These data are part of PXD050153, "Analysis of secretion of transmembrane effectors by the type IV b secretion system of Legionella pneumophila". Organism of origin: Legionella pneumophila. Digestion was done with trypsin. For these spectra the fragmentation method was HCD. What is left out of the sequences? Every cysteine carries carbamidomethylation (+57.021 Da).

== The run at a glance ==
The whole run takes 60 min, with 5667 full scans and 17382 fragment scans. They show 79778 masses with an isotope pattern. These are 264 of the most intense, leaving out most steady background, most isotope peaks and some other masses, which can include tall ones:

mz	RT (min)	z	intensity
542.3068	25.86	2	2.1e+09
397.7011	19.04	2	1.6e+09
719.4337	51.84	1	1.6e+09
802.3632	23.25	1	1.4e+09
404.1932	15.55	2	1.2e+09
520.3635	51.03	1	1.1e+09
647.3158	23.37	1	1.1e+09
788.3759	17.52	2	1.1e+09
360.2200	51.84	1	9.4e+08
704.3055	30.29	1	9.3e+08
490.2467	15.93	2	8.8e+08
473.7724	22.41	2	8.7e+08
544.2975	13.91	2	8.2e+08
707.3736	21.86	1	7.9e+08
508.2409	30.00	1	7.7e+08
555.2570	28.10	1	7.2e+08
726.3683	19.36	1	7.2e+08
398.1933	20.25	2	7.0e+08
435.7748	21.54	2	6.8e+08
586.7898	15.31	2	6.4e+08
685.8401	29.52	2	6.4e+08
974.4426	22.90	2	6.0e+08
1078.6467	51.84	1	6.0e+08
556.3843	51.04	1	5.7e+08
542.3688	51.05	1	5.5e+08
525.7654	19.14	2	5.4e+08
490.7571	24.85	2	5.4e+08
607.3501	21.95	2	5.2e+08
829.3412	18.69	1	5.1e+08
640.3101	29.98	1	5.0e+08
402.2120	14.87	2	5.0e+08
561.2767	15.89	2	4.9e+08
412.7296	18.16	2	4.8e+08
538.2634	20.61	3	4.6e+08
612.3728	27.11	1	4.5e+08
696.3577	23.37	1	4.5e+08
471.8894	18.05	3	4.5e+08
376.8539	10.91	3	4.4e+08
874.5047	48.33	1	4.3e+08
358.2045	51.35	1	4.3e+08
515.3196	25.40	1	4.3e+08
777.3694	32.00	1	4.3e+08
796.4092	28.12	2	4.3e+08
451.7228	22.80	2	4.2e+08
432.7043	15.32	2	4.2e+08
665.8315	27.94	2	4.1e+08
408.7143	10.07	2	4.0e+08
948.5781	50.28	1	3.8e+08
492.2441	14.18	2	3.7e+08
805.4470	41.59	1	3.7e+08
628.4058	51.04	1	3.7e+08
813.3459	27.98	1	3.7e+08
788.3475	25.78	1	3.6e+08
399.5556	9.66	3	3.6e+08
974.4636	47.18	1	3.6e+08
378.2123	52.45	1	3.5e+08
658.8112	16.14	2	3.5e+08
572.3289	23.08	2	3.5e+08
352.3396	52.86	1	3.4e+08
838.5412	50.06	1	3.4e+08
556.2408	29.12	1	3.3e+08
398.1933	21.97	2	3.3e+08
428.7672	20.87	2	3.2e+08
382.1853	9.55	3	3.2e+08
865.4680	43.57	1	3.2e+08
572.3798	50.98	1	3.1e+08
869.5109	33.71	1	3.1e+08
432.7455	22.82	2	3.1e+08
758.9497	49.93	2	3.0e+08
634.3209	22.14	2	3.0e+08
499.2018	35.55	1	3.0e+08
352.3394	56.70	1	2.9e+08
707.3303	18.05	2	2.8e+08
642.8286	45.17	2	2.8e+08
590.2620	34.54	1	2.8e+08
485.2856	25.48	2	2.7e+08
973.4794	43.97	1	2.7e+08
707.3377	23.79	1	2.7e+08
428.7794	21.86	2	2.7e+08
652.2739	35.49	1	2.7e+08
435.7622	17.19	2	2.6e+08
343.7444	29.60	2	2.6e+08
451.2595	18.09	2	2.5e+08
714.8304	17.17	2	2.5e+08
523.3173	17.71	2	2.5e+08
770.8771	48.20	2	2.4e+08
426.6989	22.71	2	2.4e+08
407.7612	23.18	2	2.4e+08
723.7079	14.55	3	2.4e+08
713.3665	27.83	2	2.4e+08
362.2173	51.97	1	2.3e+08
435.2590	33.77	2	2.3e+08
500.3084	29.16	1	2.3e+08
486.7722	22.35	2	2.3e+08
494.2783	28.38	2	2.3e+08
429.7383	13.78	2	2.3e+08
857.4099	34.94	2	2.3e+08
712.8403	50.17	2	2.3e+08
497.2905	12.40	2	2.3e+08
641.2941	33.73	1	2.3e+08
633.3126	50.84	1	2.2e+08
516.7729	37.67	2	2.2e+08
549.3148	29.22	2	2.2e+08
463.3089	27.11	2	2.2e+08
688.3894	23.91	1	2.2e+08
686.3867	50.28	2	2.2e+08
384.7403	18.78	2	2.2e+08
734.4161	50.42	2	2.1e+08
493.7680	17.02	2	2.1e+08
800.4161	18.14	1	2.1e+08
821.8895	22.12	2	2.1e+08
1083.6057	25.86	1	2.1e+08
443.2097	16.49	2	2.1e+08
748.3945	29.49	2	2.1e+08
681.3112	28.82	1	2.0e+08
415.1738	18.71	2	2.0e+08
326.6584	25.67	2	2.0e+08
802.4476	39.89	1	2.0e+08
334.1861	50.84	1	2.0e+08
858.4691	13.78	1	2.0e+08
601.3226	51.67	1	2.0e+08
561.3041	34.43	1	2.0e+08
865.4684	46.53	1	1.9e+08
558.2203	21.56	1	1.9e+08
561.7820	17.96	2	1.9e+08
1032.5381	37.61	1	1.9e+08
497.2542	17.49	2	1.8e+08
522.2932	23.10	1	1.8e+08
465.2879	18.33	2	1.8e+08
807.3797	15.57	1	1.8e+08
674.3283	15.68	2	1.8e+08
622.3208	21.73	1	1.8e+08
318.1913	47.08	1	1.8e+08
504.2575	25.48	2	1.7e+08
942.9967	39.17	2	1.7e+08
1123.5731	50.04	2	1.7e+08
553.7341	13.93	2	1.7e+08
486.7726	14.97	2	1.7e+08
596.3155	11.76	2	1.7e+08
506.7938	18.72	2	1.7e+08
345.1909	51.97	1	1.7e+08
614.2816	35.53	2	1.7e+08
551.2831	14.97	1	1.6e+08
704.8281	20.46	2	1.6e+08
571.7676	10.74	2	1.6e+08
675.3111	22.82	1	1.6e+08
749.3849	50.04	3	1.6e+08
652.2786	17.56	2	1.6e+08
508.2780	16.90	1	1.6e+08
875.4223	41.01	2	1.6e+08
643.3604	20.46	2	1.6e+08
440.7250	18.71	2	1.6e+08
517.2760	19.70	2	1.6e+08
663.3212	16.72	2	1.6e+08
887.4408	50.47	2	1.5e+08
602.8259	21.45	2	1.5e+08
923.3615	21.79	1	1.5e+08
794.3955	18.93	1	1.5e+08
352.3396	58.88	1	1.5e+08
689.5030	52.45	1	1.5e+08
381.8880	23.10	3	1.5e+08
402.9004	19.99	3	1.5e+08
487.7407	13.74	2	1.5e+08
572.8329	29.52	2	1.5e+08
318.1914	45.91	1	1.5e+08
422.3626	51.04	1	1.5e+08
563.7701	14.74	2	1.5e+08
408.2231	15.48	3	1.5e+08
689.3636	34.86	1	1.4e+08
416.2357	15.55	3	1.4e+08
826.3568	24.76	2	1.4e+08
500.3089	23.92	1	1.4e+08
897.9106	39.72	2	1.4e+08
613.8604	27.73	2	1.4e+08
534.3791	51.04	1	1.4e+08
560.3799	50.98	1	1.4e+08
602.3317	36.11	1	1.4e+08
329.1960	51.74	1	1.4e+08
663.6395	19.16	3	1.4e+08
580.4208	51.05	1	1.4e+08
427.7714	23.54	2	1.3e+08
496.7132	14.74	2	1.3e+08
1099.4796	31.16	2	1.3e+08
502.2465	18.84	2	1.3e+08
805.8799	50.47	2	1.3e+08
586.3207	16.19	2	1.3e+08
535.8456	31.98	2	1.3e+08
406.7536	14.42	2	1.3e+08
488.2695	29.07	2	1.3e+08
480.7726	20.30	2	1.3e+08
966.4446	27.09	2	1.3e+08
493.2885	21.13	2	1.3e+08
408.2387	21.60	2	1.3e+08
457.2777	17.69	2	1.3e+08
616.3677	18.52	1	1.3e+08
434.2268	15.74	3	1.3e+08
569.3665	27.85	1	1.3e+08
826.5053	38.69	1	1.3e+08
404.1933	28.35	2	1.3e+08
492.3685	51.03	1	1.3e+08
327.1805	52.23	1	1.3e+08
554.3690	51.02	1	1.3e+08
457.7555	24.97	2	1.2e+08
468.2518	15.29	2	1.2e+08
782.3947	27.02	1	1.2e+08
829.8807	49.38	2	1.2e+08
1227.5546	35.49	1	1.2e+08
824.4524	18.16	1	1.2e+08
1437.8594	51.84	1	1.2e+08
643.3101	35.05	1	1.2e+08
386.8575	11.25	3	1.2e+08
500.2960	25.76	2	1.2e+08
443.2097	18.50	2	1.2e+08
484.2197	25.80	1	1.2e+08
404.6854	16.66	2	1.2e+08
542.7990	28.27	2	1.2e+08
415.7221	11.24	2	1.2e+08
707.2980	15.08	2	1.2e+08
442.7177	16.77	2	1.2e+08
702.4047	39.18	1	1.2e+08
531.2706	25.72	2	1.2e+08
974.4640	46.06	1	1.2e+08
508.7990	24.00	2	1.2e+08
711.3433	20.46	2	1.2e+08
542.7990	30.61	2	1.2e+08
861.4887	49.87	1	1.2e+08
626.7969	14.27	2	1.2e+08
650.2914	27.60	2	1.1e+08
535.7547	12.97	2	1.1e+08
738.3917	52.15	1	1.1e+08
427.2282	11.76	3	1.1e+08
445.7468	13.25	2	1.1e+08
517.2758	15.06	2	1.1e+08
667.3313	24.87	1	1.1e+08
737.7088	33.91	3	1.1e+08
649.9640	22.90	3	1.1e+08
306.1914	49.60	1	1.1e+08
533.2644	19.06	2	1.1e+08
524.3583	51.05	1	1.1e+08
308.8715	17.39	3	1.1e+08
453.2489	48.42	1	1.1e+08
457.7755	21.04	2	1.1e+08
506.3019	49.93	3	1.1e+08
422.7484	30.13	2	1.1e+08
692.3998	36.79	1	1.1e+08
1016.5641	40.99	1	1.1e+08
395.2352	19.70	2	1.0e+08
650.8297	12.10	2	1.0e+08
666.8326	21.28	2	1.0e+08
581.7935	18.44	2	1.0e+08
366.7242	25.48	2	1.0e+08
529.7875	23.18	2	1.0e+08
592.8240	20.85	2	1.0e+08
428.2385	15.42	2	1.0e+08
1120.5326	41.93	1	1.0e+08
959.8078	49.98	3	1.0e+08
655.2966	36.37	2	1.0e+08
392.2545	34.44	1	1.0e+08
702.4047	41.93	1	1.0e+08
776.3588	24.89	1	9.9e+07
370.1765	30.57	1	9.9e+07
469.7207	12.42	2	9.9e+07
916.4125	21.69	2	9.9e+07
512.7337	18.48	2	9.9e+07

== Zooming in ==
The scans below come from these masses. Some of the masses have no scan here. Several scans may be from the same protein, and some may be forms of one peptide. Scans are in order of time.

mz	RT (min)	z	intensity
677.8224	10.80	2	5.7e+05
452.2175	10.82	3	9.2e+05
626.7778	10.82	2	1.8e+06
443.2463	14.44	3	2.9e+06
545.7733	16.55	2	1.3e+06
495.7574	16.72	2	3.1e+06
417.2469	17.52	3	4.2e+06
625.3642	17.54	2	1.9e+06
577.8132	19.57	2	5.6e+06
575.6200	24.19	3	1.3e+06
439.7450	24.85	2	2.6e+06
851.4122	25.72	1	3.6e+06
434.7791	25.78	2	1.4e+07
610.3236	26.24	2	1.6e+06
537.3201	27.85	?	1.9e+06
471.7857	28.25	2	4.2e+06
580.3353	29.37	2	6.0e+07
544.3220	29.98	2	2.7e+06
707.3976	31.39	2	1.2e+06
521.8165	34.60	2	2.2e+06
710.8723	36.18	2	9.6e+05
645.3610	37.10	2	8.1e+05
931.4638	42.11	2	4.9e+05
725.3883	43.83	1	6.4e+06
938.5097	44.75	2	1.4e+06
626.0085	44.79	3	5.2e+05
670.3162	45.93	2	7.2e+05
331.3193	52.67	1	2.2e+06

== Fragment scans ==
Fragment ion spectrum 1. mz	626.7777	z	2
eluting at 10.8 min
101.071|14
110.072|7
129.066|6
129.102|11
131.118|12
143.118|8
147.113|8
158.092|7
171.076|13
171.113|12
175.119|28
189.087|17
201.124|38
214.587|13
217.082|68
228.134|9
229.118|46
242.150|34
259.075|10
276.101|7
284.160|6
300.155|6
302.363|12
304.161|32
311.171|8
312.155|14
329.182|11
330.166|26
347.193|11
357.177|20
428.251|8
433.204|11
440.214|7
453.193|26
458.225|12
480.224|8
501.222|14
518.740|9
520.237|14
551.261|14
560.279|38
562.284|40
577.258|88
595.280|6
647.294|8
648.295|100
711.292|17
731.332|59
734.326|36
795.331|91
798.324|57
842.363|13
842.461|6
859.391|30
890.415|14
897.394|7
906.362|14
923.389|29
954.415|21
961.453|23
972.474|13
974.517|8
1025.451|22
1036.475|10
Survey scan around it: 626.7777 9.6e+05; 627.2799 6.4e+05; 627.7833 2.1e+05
What each peak is: 175.119 = y1, 304.161 = y2, 433.204 = y3, 520.237 = y4, 577.258 = y5, 648.295 = y6, 795.331 = y7, 923.389 = y8, 1036.475 = y9, 518.740 = y9^2, 217.082 = b2, 330.166 = b3, 458.225 = b4, 158.092 = y1-NH3, 731.332 = y7-CH4SO, 859.391 = y8-CH4SO, 906.362 = y8-NH3, 453.193 = y8-H2O^2, 972.474 = y9-CH4SO, 312.155 = b3-H2O, 440.214 = b4-H2O, 189.087 = a2, 129.066 = internal-AG, 201.124 = internal-DL-CO, 229.118 = internal-DL, 242.150 = internal-LQ, 276.101 = internal-QM[+15.9949], 357.177 = internal-DLQ, 101.071 = immonium Q
Proposed peptide: TDLQM[+15.9949]AGSEER - 99%
From: Thiol:disulfide interchange protein DsbA (dsbA, P50024)

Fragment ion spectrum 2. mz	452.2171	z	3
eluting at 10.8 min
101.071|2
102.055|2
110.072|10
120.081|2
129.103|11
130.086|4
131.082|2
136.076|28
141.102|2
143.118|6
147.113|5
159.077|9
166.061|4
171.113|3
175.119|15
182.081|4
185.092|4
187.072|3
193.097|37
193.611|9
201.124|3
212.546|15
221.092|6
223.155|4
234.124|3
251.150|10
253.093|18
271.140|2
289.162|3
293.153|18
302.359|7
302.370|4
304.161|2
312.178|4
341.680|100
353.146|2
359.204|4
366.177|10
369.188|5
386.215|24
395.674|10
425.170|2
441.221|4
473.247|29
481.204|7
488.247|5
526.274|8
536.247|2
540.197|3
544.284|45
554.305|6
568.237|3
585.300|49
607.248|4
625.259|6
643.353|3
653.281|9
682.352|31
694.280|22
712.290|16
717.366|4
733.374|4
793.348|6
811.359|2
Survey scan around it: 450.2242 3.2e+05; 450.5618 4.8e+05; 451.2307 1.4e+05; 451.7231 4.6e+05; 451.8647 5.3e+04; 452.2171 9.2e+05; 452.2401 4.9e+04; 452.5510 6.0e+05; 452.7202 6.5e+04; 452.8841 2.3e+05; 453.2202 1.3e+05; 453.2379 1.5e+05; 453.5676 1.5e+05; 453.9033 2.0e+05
What each peak is: 175.119 = y1, 289.162 = y2, 386.215 = y3, 193.611 = y3^2, 473.247 = y4, 544.284 = y5, 643.353 = y6, 253.093 = b2, 366.177 = b3, 481.204 = b4, 568.237 = b5, 625.259 = b6, 712.290 = b7, 811.359 = b8, 369.188 = y3-NH3, 526.274 = y5-H2O, 607.248 = b6-H2O, 694.280 = b7-H2O, 793.348 = b8-H2O, 110.072 = immonium H
Proposed peptide: DHLDSGSVASPNR - 99%
From: Urocanate hydratase (hutU, A0AAN5PES6)

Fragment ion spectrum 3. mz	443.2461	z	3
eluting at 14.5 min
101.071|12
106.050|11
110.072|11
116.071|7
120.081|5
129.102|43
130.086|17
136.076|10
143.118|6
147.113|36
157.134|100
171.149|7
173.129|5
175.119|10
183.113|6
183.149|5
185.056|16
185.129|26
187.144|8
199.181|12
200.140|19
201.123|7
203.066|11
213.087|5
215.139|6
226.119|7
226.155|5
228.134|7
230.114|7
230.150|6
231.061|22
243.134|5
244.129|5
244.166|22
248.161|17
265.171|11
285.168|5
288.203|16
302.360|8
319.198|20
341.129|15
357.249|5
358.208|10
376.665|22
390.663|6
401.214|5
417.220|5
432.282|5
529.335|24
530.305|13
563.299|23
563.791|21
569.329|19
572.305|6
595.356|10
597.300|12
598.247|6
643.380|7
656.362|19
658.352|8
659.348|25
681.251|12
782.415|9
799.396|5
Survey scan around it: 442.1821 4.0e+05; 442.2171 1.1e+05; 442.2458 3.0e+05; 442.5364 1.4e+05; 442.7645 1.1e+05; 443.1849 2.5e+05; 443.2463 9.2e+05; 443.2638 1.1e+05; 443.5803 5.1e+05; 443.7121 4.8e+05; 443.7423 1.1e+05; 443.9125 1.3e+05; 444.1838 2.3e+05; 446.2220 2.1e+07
What each peak is: 147.113 = y1, 248.161 = y2, 319.198 = y3, 432.282 = y4, 529.335 = y5, 265.171 = y5^2, 643.380 = y6, 572.305 = y10^2, 185.129 = b2, 799.396 = b7, 129.102 = y1-H2O, 130.086 = y1-NH3, 230.150 = y2-H2O, 116.071 = y2-NH3^2, 563.299 = y10-H2O^2, 563.791 = y10-NH3^2, 157.134 = a2, 101.071 = immonium Q
Proposed peptide: AIQEDKNPLATK - 99%
From: Thiol:disulfide interchange protein DsbA (dsbA, P50024)

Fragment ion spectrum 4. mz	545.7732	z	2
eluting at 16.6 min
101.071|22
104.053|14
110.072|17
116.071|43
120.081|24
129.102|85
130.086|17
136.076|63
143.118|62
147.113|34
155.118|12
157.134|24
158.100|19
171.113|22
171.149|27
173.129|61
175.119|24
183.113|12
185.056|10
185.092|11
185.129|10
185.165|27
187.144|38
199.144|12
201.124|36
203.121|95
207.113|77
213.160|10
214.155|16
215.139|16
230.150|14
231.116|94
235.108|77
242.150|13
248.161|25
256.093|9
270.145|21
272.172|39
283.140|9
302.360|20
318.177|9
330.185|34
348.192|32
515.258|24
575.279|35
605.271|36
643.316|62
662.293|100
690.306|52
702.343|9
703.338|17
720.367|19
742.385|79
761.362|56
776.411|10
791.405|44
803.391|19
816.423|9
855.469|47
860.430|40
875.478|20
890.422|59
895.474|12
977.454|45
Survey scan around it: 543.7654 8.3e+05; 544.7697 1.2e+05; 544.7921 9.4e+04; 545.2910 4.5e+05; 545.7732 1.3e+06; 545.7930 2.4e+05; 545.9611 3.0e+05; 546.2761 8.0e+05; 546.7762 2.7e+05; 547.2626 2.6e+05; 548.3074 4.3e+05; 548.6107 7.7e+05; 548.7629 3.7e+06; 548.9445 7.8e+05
What each peak is: 147.113 = y1, 605.271 = y6, 662.293 = y7, 761.362 = y8, 860.430 = y9, 231.116 = b2, 330.185 = b3, 129.102 = y1-H2O, 130.086 = y1-NH3, 203.121 = a2, 104.053 = immonium M
Proposed peptide: MVVVGPSGCGK - 99%
From: Sn-glycerol-3-phosphate ABC transporter ATP-binding protein UgpC (ugpC, A0A128ZK15)

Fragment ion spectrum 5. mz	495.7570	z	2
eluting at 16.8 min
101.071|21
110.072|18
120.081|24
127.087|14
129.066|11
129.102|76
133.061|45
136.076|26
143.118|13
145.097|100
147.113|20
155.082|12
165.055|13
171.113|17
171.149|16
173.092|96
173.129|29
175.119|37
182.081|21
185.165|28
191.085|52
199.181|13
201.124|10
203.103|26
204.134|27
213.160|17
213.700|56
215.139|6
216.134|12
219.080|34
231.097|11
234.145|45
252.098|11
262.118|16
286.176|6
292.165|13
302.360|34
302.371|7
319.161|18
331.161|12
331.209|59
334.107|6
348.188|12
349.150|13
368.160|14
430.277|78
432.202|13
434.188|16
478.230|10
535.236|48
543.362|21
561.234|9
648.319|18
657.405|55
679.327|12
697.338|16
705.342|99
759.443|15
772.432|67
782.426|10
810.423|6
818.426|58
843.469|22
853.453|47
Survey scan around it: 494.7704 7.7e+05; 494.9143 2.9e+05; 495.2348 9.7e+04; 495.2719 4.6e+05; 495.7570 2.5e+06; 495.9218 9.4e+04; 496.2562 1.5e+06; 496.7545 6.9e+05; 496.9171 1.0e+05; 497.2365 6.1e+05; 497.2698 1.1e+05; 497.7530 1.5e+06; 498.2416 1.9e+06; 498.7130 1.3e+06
What each peak is: 147.113 = y1, 204.134 = y2, 319.161 = y3, 434.188 = y4, 535.236 = y5, 648.319 = y6, 705.342 = y7, 818.426 = y8, 173.092 = b2, 286.176 = b3, 129.102 = y1-H2O, 155.082 = b2-H2O, 145.097 = a2
Proposed peptide: TALGITDDGK - 90%
From: Phosphodiester glycosidase family protein (JBJ86_14905, A0A128S8I3)

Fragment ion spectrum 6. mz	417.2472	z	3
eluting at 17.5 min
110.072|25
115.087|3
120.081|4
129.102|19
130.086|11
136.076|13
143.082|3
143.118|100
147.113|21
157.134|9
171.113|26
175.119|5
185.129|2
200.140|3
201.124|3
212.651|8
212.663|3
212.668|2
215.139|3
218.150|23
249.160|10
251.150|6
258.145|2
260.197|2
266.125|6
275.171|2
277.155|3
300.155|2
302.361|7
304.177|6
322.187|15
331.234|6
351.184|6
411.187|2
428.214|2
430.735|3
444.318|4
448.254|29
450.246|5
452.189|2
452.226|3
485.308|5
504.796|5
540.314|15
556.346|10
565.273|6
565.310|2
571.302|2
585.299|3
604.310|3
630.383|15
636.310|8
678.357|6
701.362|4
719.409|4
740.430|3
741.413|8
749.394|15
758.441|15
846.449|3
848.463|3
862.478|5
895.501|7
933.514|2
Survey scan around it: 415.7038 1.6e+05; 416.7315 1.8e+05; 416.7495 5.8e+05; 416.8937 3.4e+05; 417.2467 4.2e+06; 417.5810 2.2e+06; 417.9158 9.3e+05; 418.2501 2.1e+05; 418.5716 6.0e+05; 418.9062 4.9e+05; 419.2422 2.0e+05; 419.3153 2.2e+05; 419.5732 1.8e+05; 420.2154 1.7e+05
What each peak is: 147.113 = y1, 218.150 = y2, 331.234 = y3, 444.318 = y4, 630.383 = y6, 758.441 = y7, 895.501 = y8, 448.254 = y8^2, 504.796 = y9^2, 540.314 = y10^2, 171.113 = b2, 129.102 = y1-H2O, 130.086 = y1-NH3, 200.140 = y2-H2O, 201.124 = y2-NH3, 740.430 = y7-H2O, 741.413 = y7-NH3, 143.118 = a2, 157.134 = internal-AL-CO, 185.129 = internal-AL, 251.150 = internal-LH, 266.125 = internal-HQ, 300.155 = internal-GEI, 322.187 = internal-ALH, 428.214 = internal-QGEI, 450.246 = internal-ALHQ, 452.189 = internal-HQGE, 110.072 = immonium H
Proposed peptide: AVALHQGEIIAK - 99%
From: histidine kinase (JBJ86_01475, A0AAN5PFK4)

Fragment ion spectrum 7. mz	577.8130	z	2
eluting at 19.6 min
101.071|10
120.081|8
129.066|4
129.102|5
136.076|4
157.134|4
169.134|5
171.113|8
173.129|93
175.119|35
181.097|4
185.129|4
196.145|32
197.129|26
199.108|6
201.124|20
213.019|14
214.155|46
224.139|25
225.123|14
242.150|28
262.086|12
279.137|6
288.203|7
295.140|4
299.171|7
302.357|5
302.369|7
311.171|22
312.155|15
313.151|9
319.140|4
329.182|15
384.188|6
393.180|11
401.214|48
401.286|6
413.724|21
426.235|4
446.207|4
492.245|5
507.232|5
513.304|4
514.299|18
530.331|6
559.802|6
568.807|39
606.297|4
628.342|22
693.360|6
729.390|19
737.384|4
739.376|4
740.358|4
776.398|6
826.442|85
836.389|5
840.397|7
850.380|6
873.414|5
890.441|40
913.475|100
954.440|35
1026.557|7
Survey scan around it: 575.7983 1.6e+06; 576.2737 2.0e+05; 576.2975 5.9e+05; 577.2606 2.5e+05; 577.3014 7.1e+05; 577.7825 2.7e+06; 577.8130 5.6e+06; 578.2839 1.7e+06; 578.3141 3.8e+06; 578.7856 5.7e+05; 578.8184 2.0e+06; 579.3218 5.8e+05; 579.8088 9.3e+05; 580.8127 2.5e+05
What each peak is: 175.119 = y1, 401.214 = y3, 514.299 = y4, 628.342 = y5, 729.390 = y6, 826.442 = y7, 413.724 = y7^2, 913.475 = y8, 1026.557 = y9, 242.150 = b2, 329.182 = b3, 426.235 = b4, 384.188 = y3-NH3, 224.139 = b2-H2O, 225.123 = b2-NH3, 311.171 = b3-H2O, 312.155 = b3-NH3, 737.384 = b7-NH3, 101.071 = a1, 214.155 = a2, 568.807 = parent-H2O^2, 171.113 = internal-PT-CO, 173.129 = internal-LS-CO, 181.097 = internal-PT-H2O, 199.108 = internal-PT, 201.124 = internal-LS, 295.140 = internal-PTN-H2O, 313.151 = internal-PTN
Proposed peptide: QLSPTNLPER - 99%
From: Proton/sodium-glutamate symport protein (lpg0718, Q5ZXL3)

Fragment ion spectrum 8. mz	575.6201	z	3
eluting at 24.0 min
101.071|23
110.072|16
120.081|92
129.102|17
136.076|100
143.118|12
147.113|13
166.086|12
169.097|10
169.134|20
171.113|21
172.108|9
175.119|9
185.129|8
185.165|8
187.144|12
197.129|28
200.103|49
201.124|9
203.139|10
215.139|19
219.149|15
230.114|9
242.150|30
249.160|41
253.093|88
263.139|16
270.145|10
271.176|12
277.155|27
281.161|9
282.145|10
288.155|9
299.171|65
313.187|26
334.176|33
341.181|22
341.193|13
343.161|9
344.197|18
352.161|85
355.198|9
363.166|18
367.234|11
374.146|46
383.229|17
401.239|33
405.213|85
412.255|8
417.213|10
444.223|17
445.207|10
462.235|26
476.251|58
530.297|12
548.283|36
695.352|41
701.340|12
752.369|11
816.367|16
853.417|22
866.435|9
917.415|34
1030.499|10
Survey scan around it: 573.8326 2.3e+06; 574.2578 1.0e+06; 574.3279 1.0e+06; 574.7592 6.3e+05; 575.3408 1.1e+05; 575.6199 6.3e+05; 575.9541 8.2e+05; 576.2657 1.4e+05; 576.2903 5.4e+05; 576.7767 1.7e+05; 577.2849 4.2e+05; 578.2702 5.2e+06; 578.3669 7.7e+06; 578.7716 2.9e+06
What each peak is: 147.113 = y1, 341.193 = y3, 701.340 = y6, 816.367 = y7, 917.415 = y8, 1030.499 = y9, 253.093 = b2, 352.161 = b3, 548.283 = b5, 695.352 = b6, 129.102 = y1-H2O, 752.369 = y7-CH4SO, 853.417 = y8-CH4SO, 344.197 = internal-PVF, 110.072 = immonium H, 120.081 = immonium F
Proposed peptide: DHVPVFITDNM[+15.9949]VGHK - 99%
From: Small ribosomal subunit protein uS19 (rpsS, Q5X855)

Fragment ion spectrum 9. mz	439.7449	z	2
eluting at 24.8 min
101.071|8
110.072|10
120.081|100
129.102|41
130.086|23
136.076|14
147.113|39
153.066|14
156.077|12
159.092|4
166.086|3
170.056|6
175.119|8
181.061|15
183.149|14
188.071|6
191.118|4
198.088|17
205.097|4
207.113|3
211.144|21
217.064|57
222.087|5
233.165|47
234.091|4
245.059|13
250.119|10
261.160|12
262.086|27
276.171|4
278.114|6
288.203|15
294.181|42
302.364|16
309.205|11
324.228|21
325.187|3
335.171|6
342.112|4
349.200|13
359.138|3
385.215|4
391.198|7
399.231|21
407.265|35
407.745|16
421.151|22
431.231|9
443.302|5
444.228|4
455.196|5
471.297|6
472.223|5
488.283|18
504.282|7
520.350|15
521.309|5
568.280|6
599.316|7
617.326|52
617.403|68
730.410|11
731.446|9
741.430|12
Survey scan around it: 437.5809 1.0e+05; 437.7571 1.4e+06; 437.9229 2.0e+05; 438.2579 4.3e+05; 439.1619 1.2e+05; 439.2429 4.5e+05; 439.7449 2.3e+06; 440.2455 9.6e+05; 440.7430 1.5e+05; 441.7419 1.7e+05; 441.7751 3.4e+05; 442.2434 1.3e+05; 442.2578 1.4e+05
What each peak is: 147.113 = y1, 294.181 = y2, 407.265 = y3, 520.350 = y4, 617.403 = y5, 309.205 = y5^2, 731.446 = y6, 262.086 = b2, 359.138 = b3, 472.223 = b4, 129.102 = y1-H2O, 130.086 = y1-NH3, 276.171 = y2-H2O, 198.088 = b2-CH4SO, 245.059 = b2-NH3, 342.112 = b3-NH3, 455.196 = b4-NH3, 521.309 = b5-CH4SO, 568.280 = b5-NH3, 234.091 = a2, 444.228 = a4, 407.745 = parent-CH4SO^2, 431.231 = parent-NH3^2, 183.149 = internal-PI-CO, 211.144 = internal-PI, 233.165 = internal-LF-CO, 261.160 = internal-LF, 324.228 = internal-PIL, 325.187 = internal-NPI, 471.297 = internal-PILF, 120.081 = immonium F
Proposed peptide: M[+15.9949]NPILFK - 99%
From: Thiol:disulfide interchange protein DsbA (dsbA, P50024)

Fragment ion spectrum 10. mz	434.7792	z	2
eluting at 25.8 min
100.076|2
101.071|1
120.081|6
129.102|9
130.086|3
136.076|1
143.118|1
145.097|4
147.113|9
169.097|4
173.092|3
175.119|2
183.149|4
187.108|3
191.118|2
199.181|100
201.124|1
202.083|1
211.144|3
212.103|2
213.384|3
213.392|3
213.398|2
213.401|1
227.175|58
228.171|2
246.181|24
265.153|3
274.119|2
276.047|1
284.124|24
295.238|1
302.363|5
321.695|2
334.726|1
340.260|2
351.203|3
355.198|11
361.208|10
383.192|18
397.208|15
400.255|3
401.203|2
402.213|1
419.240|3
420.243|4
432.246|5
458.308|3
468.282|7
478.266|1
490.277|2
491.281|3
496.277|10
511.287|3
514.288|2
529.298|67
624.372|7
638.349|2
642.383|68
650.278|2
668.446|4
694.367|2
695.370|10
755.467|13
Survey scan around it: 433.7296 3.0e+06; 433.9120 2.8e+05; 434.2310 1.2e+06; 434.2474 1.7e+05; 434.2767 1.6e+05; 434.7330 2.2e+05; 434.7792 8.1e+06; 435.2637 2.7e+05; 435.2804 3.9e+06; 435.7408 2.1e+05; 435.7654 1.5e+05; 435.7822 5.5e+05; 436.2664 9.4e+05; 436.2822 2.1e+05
What each peak is: 147.113 = y1, 246.181 = y2, 361.208 = y3, 432.246 = y4, 529.298 = y5, 265.153 = y5^2, 642.383 = y6, 321.695 = y6^2, 755.467 = y7, 227.175 = b2, 340.260 = b3, 129.102 = y1-H2O, 130.086 = y1-NH3, 228.171 = y2-H2O, 511.287 = y5-H2O, 624.372 = y6-H2O, 199.181 = a2, 169.097 = internal-PA, 183.149 = internal-LP-CO, 211.144 = internal-LP, 284.124 = internal-PAD, 383.192 = internal-PADV, 397.208 = internal-LPAD
Proposed peptide: IILPADVK - 99%
From: histidine kinase (JBJ86_01475, A0AAN5PFK4)

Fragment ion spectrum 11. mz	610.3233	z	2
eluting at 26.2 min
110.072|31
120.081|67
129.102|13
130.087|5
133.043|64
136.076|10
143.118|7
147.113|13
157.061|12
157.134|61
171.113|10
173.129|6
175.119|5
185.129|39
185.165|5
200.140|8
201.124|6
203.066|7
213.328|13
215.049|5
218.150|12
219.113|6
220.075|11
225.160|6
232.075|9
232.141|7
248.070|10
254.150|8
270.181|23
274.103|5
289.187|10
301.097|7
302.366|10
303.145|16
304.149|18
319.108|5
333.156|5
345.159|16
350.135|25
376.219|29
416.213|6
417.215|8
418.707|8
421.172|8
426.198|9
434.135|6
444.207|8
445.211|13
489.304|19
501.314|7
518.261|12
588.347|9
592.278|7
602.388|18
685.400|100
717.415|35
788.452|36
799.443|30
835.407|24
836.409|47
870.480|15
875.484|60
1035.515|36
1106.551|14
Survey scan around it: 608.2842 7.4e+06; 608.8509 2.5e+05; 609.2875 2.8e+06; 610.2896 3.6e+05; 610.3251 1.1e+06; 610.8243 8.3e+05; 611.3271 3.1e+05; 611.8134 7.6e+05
What each peak is: 147.113 = y1, 218.150 = y2, 289.187 = y3, 376.219 = y4, 489.304 = y5, 602.388 = y6, 717.415 = y7, 788.452 = y8, 875.484 = y9, 1035.515 = y10, 518.261 = y10^2, 1106.551 = y11, 185.129 = b2, 345.159 = b3, 129.102 = y1-H2O, 130.087 = y1-NH3, 200.140 = y2-H2O, 201.124 = y2-NH3, 157.134 = a2, 274.103 = internal-SAD, 301.097 = internal-ACS-H2O, 319.108 = internal-ACS, 434.135 = internal-CSAD, 133.043 = immonium C(cam)
Proposed peptide: LACSADLLSAAK - 99%
From: 3-hydroxyacyl-[acyl-carrier-protein] dehydratase FabZ (fabZ, Q5ZY62)

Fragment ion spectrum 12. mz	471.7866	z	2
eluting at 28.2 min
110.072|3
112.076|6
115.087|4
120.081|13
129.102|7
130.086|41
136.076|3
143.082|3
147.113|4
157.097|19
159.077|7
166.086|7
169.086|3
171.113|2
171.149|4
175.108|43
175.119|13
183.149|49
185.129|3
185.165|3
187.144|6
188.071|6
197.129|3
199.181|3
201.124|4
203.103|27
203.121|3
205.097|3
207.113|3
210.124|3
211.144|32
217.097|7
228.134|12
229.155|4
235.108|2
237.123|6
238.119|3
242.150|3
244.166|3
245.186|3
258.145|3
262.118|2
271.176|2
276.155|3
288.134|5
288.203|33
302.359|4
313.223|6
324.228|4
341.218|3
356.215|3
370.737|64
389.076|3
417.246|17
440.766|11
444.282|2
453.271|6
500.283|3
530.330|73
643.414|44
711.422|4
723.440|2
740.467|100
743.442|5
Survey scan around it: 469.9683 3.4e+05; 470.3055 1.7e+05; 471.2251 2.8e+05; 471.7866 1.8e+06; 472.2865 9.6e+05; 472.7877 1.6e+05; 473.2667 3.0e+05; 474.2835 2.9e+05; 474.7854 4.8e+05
What each peak is: 175.119 = y1, 288.203 = y2, 417.246 = y3, 530.330 = y4, 643.414 = y5, 740.467 = y6, 370.737 = y6^2, 203.103 = b2, 271.176 = y2-NH3, 723.440 = y6-NH3, 175.108 = a2, 183.149 = internal-PL-CO, 211.144 = internal-PL, 324.228 = internal-PLI, 356.215 = internal-LIE, 453.271 = internal-PLIE
Proposed peptide: TTPLIEIR - 95%
From: Spermidine/putrescine import ATP-binding protein PotA (potA, Q5ZWE4)

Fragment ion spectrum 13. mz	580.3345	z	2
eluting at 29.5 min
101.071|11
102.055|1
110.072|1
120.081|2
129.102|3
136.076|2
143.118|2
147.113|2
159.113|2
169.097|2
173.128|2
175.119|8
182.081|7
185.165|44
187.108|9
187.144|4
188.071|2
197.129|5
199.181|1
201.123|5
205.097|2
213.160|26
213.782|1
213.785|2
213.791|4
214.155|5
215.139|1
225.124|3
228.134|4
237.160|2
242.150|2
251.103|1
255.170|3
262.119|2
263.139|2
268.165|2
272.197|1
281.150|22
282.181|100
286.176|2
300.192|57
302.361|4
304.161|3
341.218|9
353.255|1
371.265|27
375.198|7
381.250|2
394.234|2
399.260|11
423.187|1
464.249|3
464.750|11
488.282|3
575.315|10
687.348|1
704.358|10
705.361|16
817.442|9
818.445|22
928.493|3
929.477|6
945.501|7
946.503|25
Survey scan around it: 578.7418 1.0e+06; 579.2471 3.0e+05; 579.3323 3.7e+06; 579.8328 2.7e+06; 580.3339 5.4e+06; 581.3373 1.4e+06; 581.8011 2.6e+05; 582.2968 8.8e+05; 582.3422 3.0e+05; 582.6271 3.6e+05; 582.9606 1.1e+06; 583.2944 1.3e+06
What each peak is: 175.119 = y1, 304.161 = y2, 375.198 = y3, 488.282 = y4, 575.315 = y5, 704.358 = y6, 817.442 = y7, 945.501 = y8, 213.160 = b2, 341.218 = b3, 464.249 = y8-H2O^2, 185.165 = a2, 101.071 = immonium Q, 102.055 = immonium E, 464.750 = y8-H2O^2 iso1, 705.361 = y6 iso1, 818.445 = y7 iso1, 946.503 = y8 iso1
Proposed peptide: LVQLESLAER as its M+2 isotope - 99%
From: Spermidine/putrescine import ATP-binding protein PotA (potA, Q5ZWE4)

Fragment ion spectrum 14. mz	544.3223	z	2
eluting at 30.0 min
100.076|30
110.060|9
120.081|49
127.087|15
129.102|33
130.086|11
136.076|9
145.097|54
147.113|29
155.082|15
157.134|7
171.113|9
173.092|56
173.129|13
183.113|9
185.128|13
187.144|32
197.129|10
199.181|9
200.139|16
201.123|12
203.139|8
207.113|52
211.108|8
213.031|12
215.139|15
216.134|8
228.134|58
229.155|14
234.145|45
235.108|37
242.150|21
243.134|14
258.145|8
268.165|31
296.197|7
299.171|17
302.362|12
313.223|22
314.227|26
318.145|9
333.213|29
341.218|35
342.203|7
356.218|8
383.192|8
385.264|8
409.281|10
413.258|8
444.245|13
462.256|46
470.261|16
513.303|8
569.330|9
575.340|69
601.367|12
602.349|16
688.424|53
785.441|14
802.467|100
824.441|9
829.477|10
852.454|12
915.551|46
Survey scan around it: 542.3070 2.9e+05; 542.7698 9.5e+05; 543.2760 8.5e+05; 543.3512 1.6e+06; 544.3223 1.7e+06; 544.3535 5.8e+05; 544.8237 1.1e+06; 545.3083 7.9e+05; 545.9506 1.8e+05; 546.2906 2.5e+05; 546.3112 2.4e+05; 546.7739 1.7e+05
What each peak is: 147.113 = y1, 234.145 = y2, 333.213 = y3, 462.256 = y4, 575.340 = y5, 688.424 = y6, 802.467 = y7, 915.551 = y8, 173.092 = b2, 513.303 = b5, 129.102 = y1-H2O, 130.086 = y1-NH3, 216.134 = y2-H2O, 444.245 = y4-H2O, 785.441 = y7-NH3, 155.082 = b2-H2O, 268.165 = b3-H2O, 383.192 = b4-NH3, 145.097 = a2, 187.144 = internal-TL-CO, 197.129 = internal-TL-H2O, 200.139 = internal-LN-CO, 215.139 = internal-TL, 228.134 = internal-LN, 243.134 = internal-IE, 341.218 = internal-LNL, 342.203 = internal-IEV, 356.218 = internal-LIE, 470.261 = internal-NLIE
Proposed peptide: ATLNLIEVSK - 99%
From: Sn-glycerol-3-phosphate ABC transporter ATP-binding protein UgpC (ugpC, A0A128ZK15)

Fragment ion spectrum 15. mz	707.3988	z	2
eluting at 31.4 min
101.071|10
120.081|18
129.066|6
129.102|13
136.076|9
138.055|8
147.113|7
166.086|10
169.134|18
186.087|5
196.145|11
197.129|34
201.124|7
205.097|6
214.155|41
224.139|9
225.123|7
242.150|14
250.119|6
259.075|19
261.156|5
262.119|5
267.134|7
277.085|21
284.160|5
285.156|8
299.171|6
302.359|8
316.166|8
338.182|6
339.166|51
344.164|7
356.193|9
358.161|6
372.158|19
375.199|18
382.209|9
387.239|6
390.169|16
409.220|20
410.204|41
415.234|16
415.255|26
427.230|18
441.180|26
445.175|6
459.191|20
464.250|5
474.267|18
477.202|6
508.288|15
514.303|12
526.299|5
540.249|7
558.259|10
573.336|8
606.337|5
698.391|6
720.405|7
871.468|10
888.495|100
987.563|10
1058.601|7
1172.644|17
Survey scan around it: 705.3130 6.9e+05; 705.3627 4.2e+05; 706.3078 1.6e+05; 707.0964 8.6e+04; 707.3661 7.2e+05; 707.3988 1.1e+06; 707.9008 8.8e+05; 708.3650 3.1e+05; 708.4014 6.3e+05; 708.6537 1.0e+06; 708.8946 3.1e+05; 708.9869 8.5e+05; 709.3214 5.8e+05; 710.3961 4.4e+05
What each peak is: 147.113 = y1, 261.156 = y2, 375.199 = y3, 474.267 = y4, 573.336 = y5, 720.405 = y6, 888.495 = y8, 987.563 = y9, 1058.601 = y10, 1172.644 = y11, 242.150 = b2, 356.193 = b3, 427.230 = b4, 526.299 = b5, 129.102 = y1-H2O, 871.468 = y8-NH3, 224.139 = b2-H2O, 225.123 = b2-NH3, 338.182 = b3-H2O, 339.166 = b3-NH3, 409.220 = b4-H2O, 410.204 = b4-NH3, 508.288 = b5-H2O, 101.071 = a1, 214.155 = a2, 698.391 = parent-H2O^2, 169.134 = internal-VP-CO, 186.087 = internal-NA, 197.129 = internal-VP, 285.156 = internal-NAV, 299.171 = internal-INA, 316.166 = internal-PAF, 382.209 = internal-NAVP, 415.234 = internal-VPAF, 514.303 = internal-PAFVV, 120.081 = immonium F
Proposed peptide: QINAVPAFVVNNK - 99%
From: Thiol:disulfide interchange protein DsbA (dsbA, P50024)

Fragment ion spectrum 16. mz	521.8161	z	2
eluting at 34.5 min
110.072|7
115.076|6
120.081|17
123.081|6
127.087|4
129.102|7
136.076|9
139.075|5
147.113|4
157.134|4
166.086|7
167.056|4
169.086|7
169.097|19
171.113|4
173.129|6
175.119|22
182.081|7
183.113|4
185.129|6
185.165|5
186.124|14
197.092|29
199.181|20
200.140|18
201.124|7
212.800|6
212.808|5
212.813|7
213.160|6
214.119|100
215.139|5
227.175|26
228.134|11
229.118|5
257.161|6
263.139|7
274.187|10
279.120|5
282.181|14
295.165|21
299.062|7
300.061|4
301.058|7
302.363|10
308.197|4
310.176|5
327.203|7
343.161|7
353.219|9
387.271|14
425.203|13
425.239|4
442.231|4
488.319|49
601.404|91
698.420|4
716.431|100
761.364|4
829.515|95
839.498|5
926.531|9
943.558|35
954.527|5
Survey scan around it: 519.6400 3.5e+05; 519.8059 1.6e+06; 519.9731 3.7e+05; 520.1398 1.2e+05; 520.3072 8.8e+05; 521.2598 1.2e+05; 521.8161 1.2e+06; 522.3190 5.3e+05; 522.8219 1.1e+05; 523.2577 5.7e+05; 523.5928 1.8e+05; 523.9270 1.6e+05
What each peak is: 175.119 = y1, 274.187 = y2, 387.271 = y3, 488.319 = y4, 601.404 = y5, 716.431 = y6, 829.515 = y7, 943.558 = y8, 214.119 = b2, 327.203 = b3, 442.231 = b4, 257.161 = y2-NH3, 698.420 = y6-H2O, 926.531 = y8-NH3, 197.092 = b2-NH3, 310.176 = b3-NH3, 425.203 = b4-NH3, 186.124 = a2, 185.165 = internal-IV-CO, 200.140 = internal-NL-CO, 201.124 = internal-LD-CO, 213.160 = internal-IV, 215.139 = internal-LT, 228.134 = internal-NL, 229.118 = internal-LD, 343.161 = internal-NLD
Proposed peptide: VNLDLTIVR - 99%
From: HlyD family secretion protein (JBK99_11025, A0AAN5Q2W6)

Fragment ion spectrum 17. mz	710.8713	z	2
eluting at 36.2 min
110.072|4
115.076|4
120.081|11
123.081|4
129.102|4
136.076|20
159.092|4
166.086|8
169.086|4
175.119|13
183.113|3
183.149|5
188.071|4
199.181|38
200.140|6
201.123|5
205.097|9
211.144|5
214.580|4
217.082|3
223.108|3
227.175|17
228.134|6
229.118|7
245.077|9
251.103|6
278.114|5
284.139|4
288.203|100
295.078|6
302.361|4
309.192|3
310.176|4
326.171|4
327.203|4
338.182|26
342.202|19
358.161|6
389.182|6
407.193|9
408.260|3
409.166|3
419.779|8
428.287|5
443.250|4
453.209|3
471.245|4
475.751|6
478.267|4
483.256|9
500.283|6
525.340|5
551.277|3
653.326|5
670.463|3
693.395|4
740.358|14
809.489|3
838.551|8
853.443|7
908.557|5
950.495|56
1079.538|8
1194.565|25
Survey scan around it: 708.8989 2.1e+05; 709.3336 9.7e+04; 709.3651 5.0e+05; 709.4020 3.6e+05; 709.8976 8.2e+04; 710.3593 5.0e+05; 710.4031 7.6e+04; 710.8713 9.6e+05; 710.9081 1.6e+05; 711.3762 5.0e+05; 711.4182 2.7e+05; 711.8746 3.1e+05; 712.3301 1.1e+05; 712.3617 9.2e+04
What each peak is: 175.119 = y1, 338.182 = y2, 453.209 = y3, 653.326 = y5, 740.358 = y6, 853.443 = y7, 950.495 = y8, 475.751 = y8^2, 1079.538 = y9, 1194.565 = y10, 227.175 = b2, 342.202 = b3, 471.245 = b4, 199.181 = a2, 443.250 = a4, 183.113 = internal-LS-H2O, 183.149 = internal-PL-CO, 201.123 = internal-LS, 211.144 = internal-PL, 217.082 = internal-DE-CO, 229.118 = internal-LD, 245.077 = internal-DE, 358.161 = internal-LDE, 136.076 = immonium Y
Proposed peptide: LLDEPLSSLDYR - 99%
From: Spermidine/putrescine import ATP-binding protein PotA (potA, Q5ZWE4)

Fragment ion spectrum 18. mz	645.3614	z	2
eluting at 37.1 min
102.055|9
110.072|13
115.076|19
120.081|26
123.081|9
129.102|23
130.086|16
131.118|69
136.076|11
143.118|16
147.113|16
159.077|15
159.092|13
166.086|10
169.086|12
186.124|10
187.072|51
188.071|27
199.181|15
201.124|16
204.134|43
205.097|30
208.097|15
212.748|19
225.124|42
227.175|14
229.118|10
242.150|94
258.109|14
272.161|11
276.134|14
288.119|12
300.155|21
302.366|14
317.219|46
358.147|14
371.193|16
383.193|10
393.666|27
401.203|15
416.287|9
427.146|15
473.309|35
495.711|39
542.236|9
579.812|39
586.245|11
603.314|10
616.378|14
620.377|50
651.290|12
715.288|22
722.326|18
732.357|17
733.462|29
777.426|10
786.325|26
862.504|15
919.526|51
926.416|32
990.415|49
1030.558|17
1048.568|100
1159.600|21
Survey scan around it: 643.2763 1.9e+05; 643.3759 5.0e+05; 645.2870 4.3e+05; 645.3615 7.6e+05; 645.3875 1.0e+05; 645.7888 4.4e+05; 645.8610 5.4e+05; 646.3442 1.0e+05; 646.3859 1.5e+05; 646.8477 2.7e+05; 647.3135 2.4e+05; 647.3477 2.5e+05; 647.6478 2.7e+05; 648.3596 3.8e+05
What each peak is: 147.113 = y1, 204.134 = y2, 317.219 = y3, 416.287 = y4, 473.309 = y5, 620.377 = y6, 733.462 = y7, 862.504 = y8, 919.526 = y9, 1048.568 = y10, 242.150 = b2, 371.193 = b3, 129.102 = y1-H2O, 130.086 = y1-NH3, 186.124 = y2-H2O, 1030.558 = y10-H2O, 1159.600 = y11-NH3, 579.812 = y11-H2O^2, 225.124 = b2-NH3, 159.077 = internal-EG-CO, 187.072 = internal-EG, 205.097 = internal-FG, 258.109 = internal-QE, 300.155 = internal-GEI, 102.055 = immonium E, 120.081 = immonium F
Proposed peptide: IQEGEIFGVIGK - 99%
From: Methionine import ATP-binding protein MetN (metN, Q5ZUG5)

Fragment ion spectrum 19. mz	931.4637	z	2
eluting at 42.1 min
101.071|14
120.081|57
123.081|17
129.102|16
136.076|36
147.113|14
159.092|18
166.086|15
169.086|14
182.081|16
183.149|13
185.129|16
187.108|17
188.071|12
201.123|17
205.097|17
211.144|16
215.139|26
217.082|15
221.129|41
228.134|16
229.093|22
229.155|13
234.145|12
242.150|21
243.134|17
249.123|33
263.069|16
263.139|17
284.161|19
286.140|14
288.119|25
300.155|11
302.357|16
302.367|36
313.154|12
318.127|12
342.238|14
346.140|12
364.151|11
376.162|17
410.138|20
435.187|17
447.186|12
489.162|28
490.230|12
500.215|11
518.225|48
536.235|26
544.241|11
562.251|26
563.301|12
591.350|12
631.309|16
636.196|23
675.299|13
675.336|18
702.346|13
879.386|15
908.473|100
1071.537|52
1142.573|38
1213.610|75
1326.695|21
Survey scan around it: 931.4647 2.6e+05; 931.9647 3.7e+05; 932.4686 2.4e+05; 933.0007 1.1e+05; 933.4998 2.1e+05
What each peak is: 147.113 = y1, 234.145 = y2, 563.301 = y5, 908.473 = y8, 1071.537 = y9, 1142.573 = y10, 1213.610 = y11, 1326.695 = y12, 249.123 = b2, 536.235 = b5, 129.102 = y1-H2O, 447.186 = b4-H2O, 518.225 = b5-H2O, 631.309 = b6-H2O, 702.346 = b7-H2O, 221.129 = a2, 185.129 = internal-AI, 201.123 = internal-IS, 215.139 = internal-EI-CO, 217.082 = internal-TD, 243.134 = internal-EI, 288.119 = internal-TDA, 300.155 = internal-DAI, 346.140 = internal-FTD-H2O, 364.151 = internal-FTD, 435.187 = internal-FTDA, 562.251 = internal-PTFSE, 675.336 = internal-PTFSEI, 120.081 = immonium F, 136.076 = immonium Y
Proposed peptide: TFTDAIAAYPTFSEISK - 90%; TFDTAIAAYPTFSEISK - 10%
From: Mercuric reductase (C3928_10735, A0A2S6F5D1)

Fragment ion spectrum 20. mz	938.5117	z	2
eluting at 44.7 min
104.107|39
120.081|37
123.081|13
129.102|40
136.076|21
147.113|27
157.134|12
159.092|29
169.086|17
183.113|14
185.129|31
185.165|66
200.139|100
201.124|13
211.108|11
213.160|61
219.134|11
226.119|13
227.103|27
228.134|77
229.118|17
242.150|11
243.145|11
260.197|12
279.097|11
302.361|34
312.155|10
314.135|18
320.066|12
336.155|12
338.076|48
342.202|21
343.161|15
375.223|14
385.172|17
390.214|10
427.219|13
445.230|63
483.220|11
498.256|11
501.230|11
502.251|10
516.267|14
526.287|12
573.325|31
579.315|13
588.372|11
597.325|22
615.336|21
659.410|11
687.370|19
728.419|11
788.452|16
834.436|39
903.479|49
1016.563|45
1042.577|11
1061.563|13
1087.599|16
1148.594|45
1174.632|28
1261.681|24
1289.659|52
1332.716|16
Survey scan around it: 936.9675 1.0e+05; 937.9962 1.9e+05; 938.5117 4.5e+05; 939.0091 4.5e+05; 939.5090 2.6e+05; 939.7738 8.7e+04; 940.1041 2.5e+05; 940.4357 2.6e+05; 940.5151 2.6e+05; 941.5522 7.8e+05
What each peak is: 219.134 = y2, 445.230 = y4, 573.325 = y5, 687.370 = y6, 834.436 = y7, 1061.563 = y9, 1148.594 = y10, 1261.681 = y11, 1332.716 = y12, 213.160 = b2, 342.202 = b3, 615.336 = b6, 728.419 = b7, 1042.577 = b10, 201.124 = y2-H2O, 427.219 = y4-H2O, 526.287 = b5-H2O, 597.325 = b6-H2O, 185.165 = a2, 314.135 = internal-PES, 390.214 = internal-FNK, 120.081 = immonium F
Proposed peptide: IVETTALSNIFNKPESL - 50%; IVETTALSNIFNKPESI - 50%
From: Methionine import ATP-binding protein MetN (metN, Q5ZUG5)

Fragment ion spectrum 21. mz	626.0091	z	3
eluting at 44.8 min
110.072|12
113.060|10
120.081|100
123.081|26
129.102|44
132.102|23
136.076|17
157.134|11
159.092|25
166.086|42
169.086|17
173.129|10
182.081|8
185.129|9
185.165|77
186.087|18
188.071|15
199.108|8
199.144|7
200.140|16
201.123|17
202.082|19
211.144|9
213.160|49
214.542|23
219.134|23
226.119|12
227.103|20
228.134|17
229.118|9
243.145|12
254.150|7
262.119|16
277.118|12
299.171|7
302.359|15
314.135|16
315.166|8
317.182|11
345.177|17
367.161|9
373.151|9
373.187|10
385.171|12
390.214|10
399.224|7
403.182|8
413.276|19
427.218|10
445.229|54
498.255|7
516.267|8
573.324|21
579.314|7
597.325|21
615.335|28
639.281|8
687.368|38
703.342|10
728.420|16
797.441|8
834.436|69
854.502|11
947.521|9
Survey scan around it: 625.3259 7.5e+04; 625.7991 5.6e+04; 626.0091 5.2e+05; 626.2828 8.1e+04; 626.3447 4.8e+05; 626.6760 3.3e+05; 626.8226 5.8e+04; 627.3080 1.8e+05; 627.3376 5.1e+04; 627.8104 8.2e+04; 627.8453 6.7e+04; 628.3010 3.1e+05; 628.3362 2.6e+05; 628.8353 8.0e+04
What each peak is: 132.102 = y1, 219.134 = y2, 445.229 = y4, 573.324 = y5, 687.368 = y6, 834.436 = y7, 947.521 = y8, 213.160 = b2, 615.335 = b6, 728.420 = b7, 201.123 = y2-H2O, 427.218 = y4-H2O, 597.325 = b6-H2O, 797.441 = b8-H2O, 185.165 = a2, 157.134 = internal-AL-CO, 185.129 = internal-AL, 199.108 = internal-PE-CO, 200.140 = internal-NI-CO, 202.082 = internal-SN, 227.103 = internal-PE, 228.134 = internal-NI, 229.118 = internal-VE, 243.145 = internal-NK, 262.119 = internal-FN, 314.135 = internal-PES, 315.166 = internal-LSN, 390.214 = internal-FNK, 403.182 = internal-ETTA, 120.081 = immonium F
Proposed peptide: IVETTALSNIFNKPESL - 50%; IVETTALSNIFNKPESI - 50%
From: Methionine import ATP-binding protein MetN (metN, Q5ZUG5)

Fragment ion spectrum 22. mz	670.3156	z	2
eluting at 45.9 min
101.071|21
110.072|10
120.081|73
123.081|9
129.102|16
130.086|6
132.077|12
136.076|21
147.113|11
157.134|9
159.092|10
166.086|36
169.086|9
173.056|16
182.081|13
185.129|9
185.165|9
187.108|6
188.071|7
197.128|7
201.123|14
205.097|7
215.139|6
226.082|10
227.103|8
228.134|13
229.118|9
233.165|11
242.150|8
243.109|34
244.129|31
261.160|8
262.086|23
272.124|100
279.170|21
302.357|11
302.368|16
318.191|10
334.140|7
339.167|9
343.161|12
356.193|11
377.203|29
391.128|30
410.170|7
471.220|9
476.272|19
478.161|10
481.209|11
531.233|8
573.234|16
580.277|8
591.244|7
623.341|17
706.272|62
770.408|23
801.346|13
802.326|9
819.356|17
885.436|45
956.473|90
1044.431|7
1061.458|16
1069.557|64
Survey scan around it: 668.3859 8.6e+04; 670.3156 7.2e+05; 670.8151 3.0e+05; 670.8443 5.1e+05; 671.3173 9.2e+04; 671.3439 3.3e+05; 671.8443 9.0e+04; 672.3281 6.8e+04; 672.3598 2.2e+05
What each peak is: 166.086 = y1, 279.170 = y2, 262.086 = b2, 391.128 = b3, 478.161 = b4, 591.244 = b5, 706.272 = b6, 819.356 = b7, 1061.458 = b9, 261.160 = y2-H2O, 573.234 = b5-H2O, 801.346 = b7-H2O, 802.326 = b7-NH3, 1044.431 = b9-NH3, 343.161 = internal-DIN, 356.193 = internal-INQ, 471.220 = internal-DINQ, 101.071 = immonium Q, 120.081 = immonium F
Proposed peptide: M[+15.9949]NESIDINQIF - 99%
From: 3-hydroxyacyl-[acyl-carrier-protein] dehydratase FabZ (fabZ, Q5ZY62)

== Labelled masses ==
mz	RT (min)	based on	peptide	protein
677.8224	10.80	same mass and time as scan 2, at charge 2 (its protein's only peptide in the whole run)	DHLDSGSVASPNR	hutU (rests on one peptide)
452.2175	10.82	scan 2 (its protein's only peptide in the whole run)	DHLDSGSVASPNR	hutU (rests on one peptide)
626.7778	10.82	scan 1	TDLQM[+15.9949]AGSEER	dsbA
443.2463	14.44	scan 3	AIQEDKNPLATK	dsbA
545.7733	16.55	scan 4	MVVVGPSGCGK	ugpC
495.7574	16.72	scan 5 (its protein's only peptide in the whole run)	TALGITDDGK	Phosphodiester glycosidase family protein (A0A128S8I3) (rests on one peptide)
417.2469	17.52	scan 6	AVALHQGEIIAK	histidine kinase (A0AAN5PFK4)
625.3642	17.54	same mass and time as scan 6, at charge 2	AVALHQGEIIAK	histidine kinase (A0AAN5PFK4)
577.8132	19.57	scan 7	QLSPTNLPER	Proton/sodium-glutamate symport protein (Q5ZXL3)
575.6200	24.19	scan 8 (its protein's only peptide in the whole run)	DHVPVFITDNM[+15.9949]VGHK	rpsS (rests on one peptide)
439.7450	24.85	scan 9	M[+15.9949]NPILFK	dsbA
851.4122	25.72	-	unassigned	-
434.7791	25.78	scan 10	IILPADVK	histidine kinase (A0AAN5PFK4)
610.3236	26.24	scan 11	LACSADLLSAAK	fabZ
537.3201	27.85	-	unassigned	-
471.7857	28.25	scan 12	TTPLIEIR	potA
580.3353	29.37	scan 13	LVQLESLAER as its M+2 isotope	potA
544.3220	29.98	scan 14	ATLNLIEVSK	ugpC
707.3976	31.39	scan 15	QINAVPAFVVNNK	dsbA
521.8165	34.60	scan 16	VNLDLTIVR	HlyD family secretion protein (A0AAN5Q2W6)
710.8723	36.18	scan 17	LLDEPLSSLDYR	potA
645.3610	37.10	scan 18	IQEGEIFGVIGK	metN
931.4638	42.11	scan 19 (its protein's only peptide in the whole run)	TFTDAIAAYPTFSEISK	Mercuric reductase (A0A2S6F5D1) (rests on one peptide)
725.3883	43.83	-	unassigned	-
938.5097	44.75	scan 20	IVETTALSNIFNKPESL (I or L uncertain)	metN
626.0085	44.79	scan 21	IVETTALSNIFNKPESL (I or L uncertain)	metN
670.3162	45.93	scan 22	M[+15.9949]NESIDINQIF	fabZ
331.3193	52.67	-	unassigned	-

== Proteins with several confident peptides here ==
- Scans 1, 3, 9 and 15: 4 peptides of Thiol:disulfide interchange protein DsbA (dsbA, P50024). These scans cover residues 106-124, 166-178 and 181-191 of its 204 residues.
- Scans 4 and 14: 2 peptides of Sn-glycerol-3-phosphate ABC transporter ATP-binding protein UgpC (ugpC, A0A128ZK15). These scans cover residues 2-11 and 32-42 of its 363 residues.
- Scans 6 and 10: 2 peptides of histidine kinase (JBJ86_01475, A0AAN5PFK4). These scans cover residues 435-446 and 457-464 of its 464 residues.
- Scans 11 and 22: 2 peptides of 3-hydroxyacyl-[acyl-carrier-protein] dehydratase FabZ (fabZ, Q5ZY62). These scans cover residues 1-11 and 135-146 of its 150 residues.
- Scans 12, 13 and 17: 3 peptides of Spermidine/putrescine import ATP-binding protein PotA (potA, Q5ZWE4). These scans cover residues 2-9, 122-131 and 158-169 of its 364 residues.
- Scans 18, 20 and 21: 2 peptides of Methionine import ATP-binding protein MetN (metN, Q5ZUG5). These scans cover residues 24-35 and 215-231 of its 341 residues.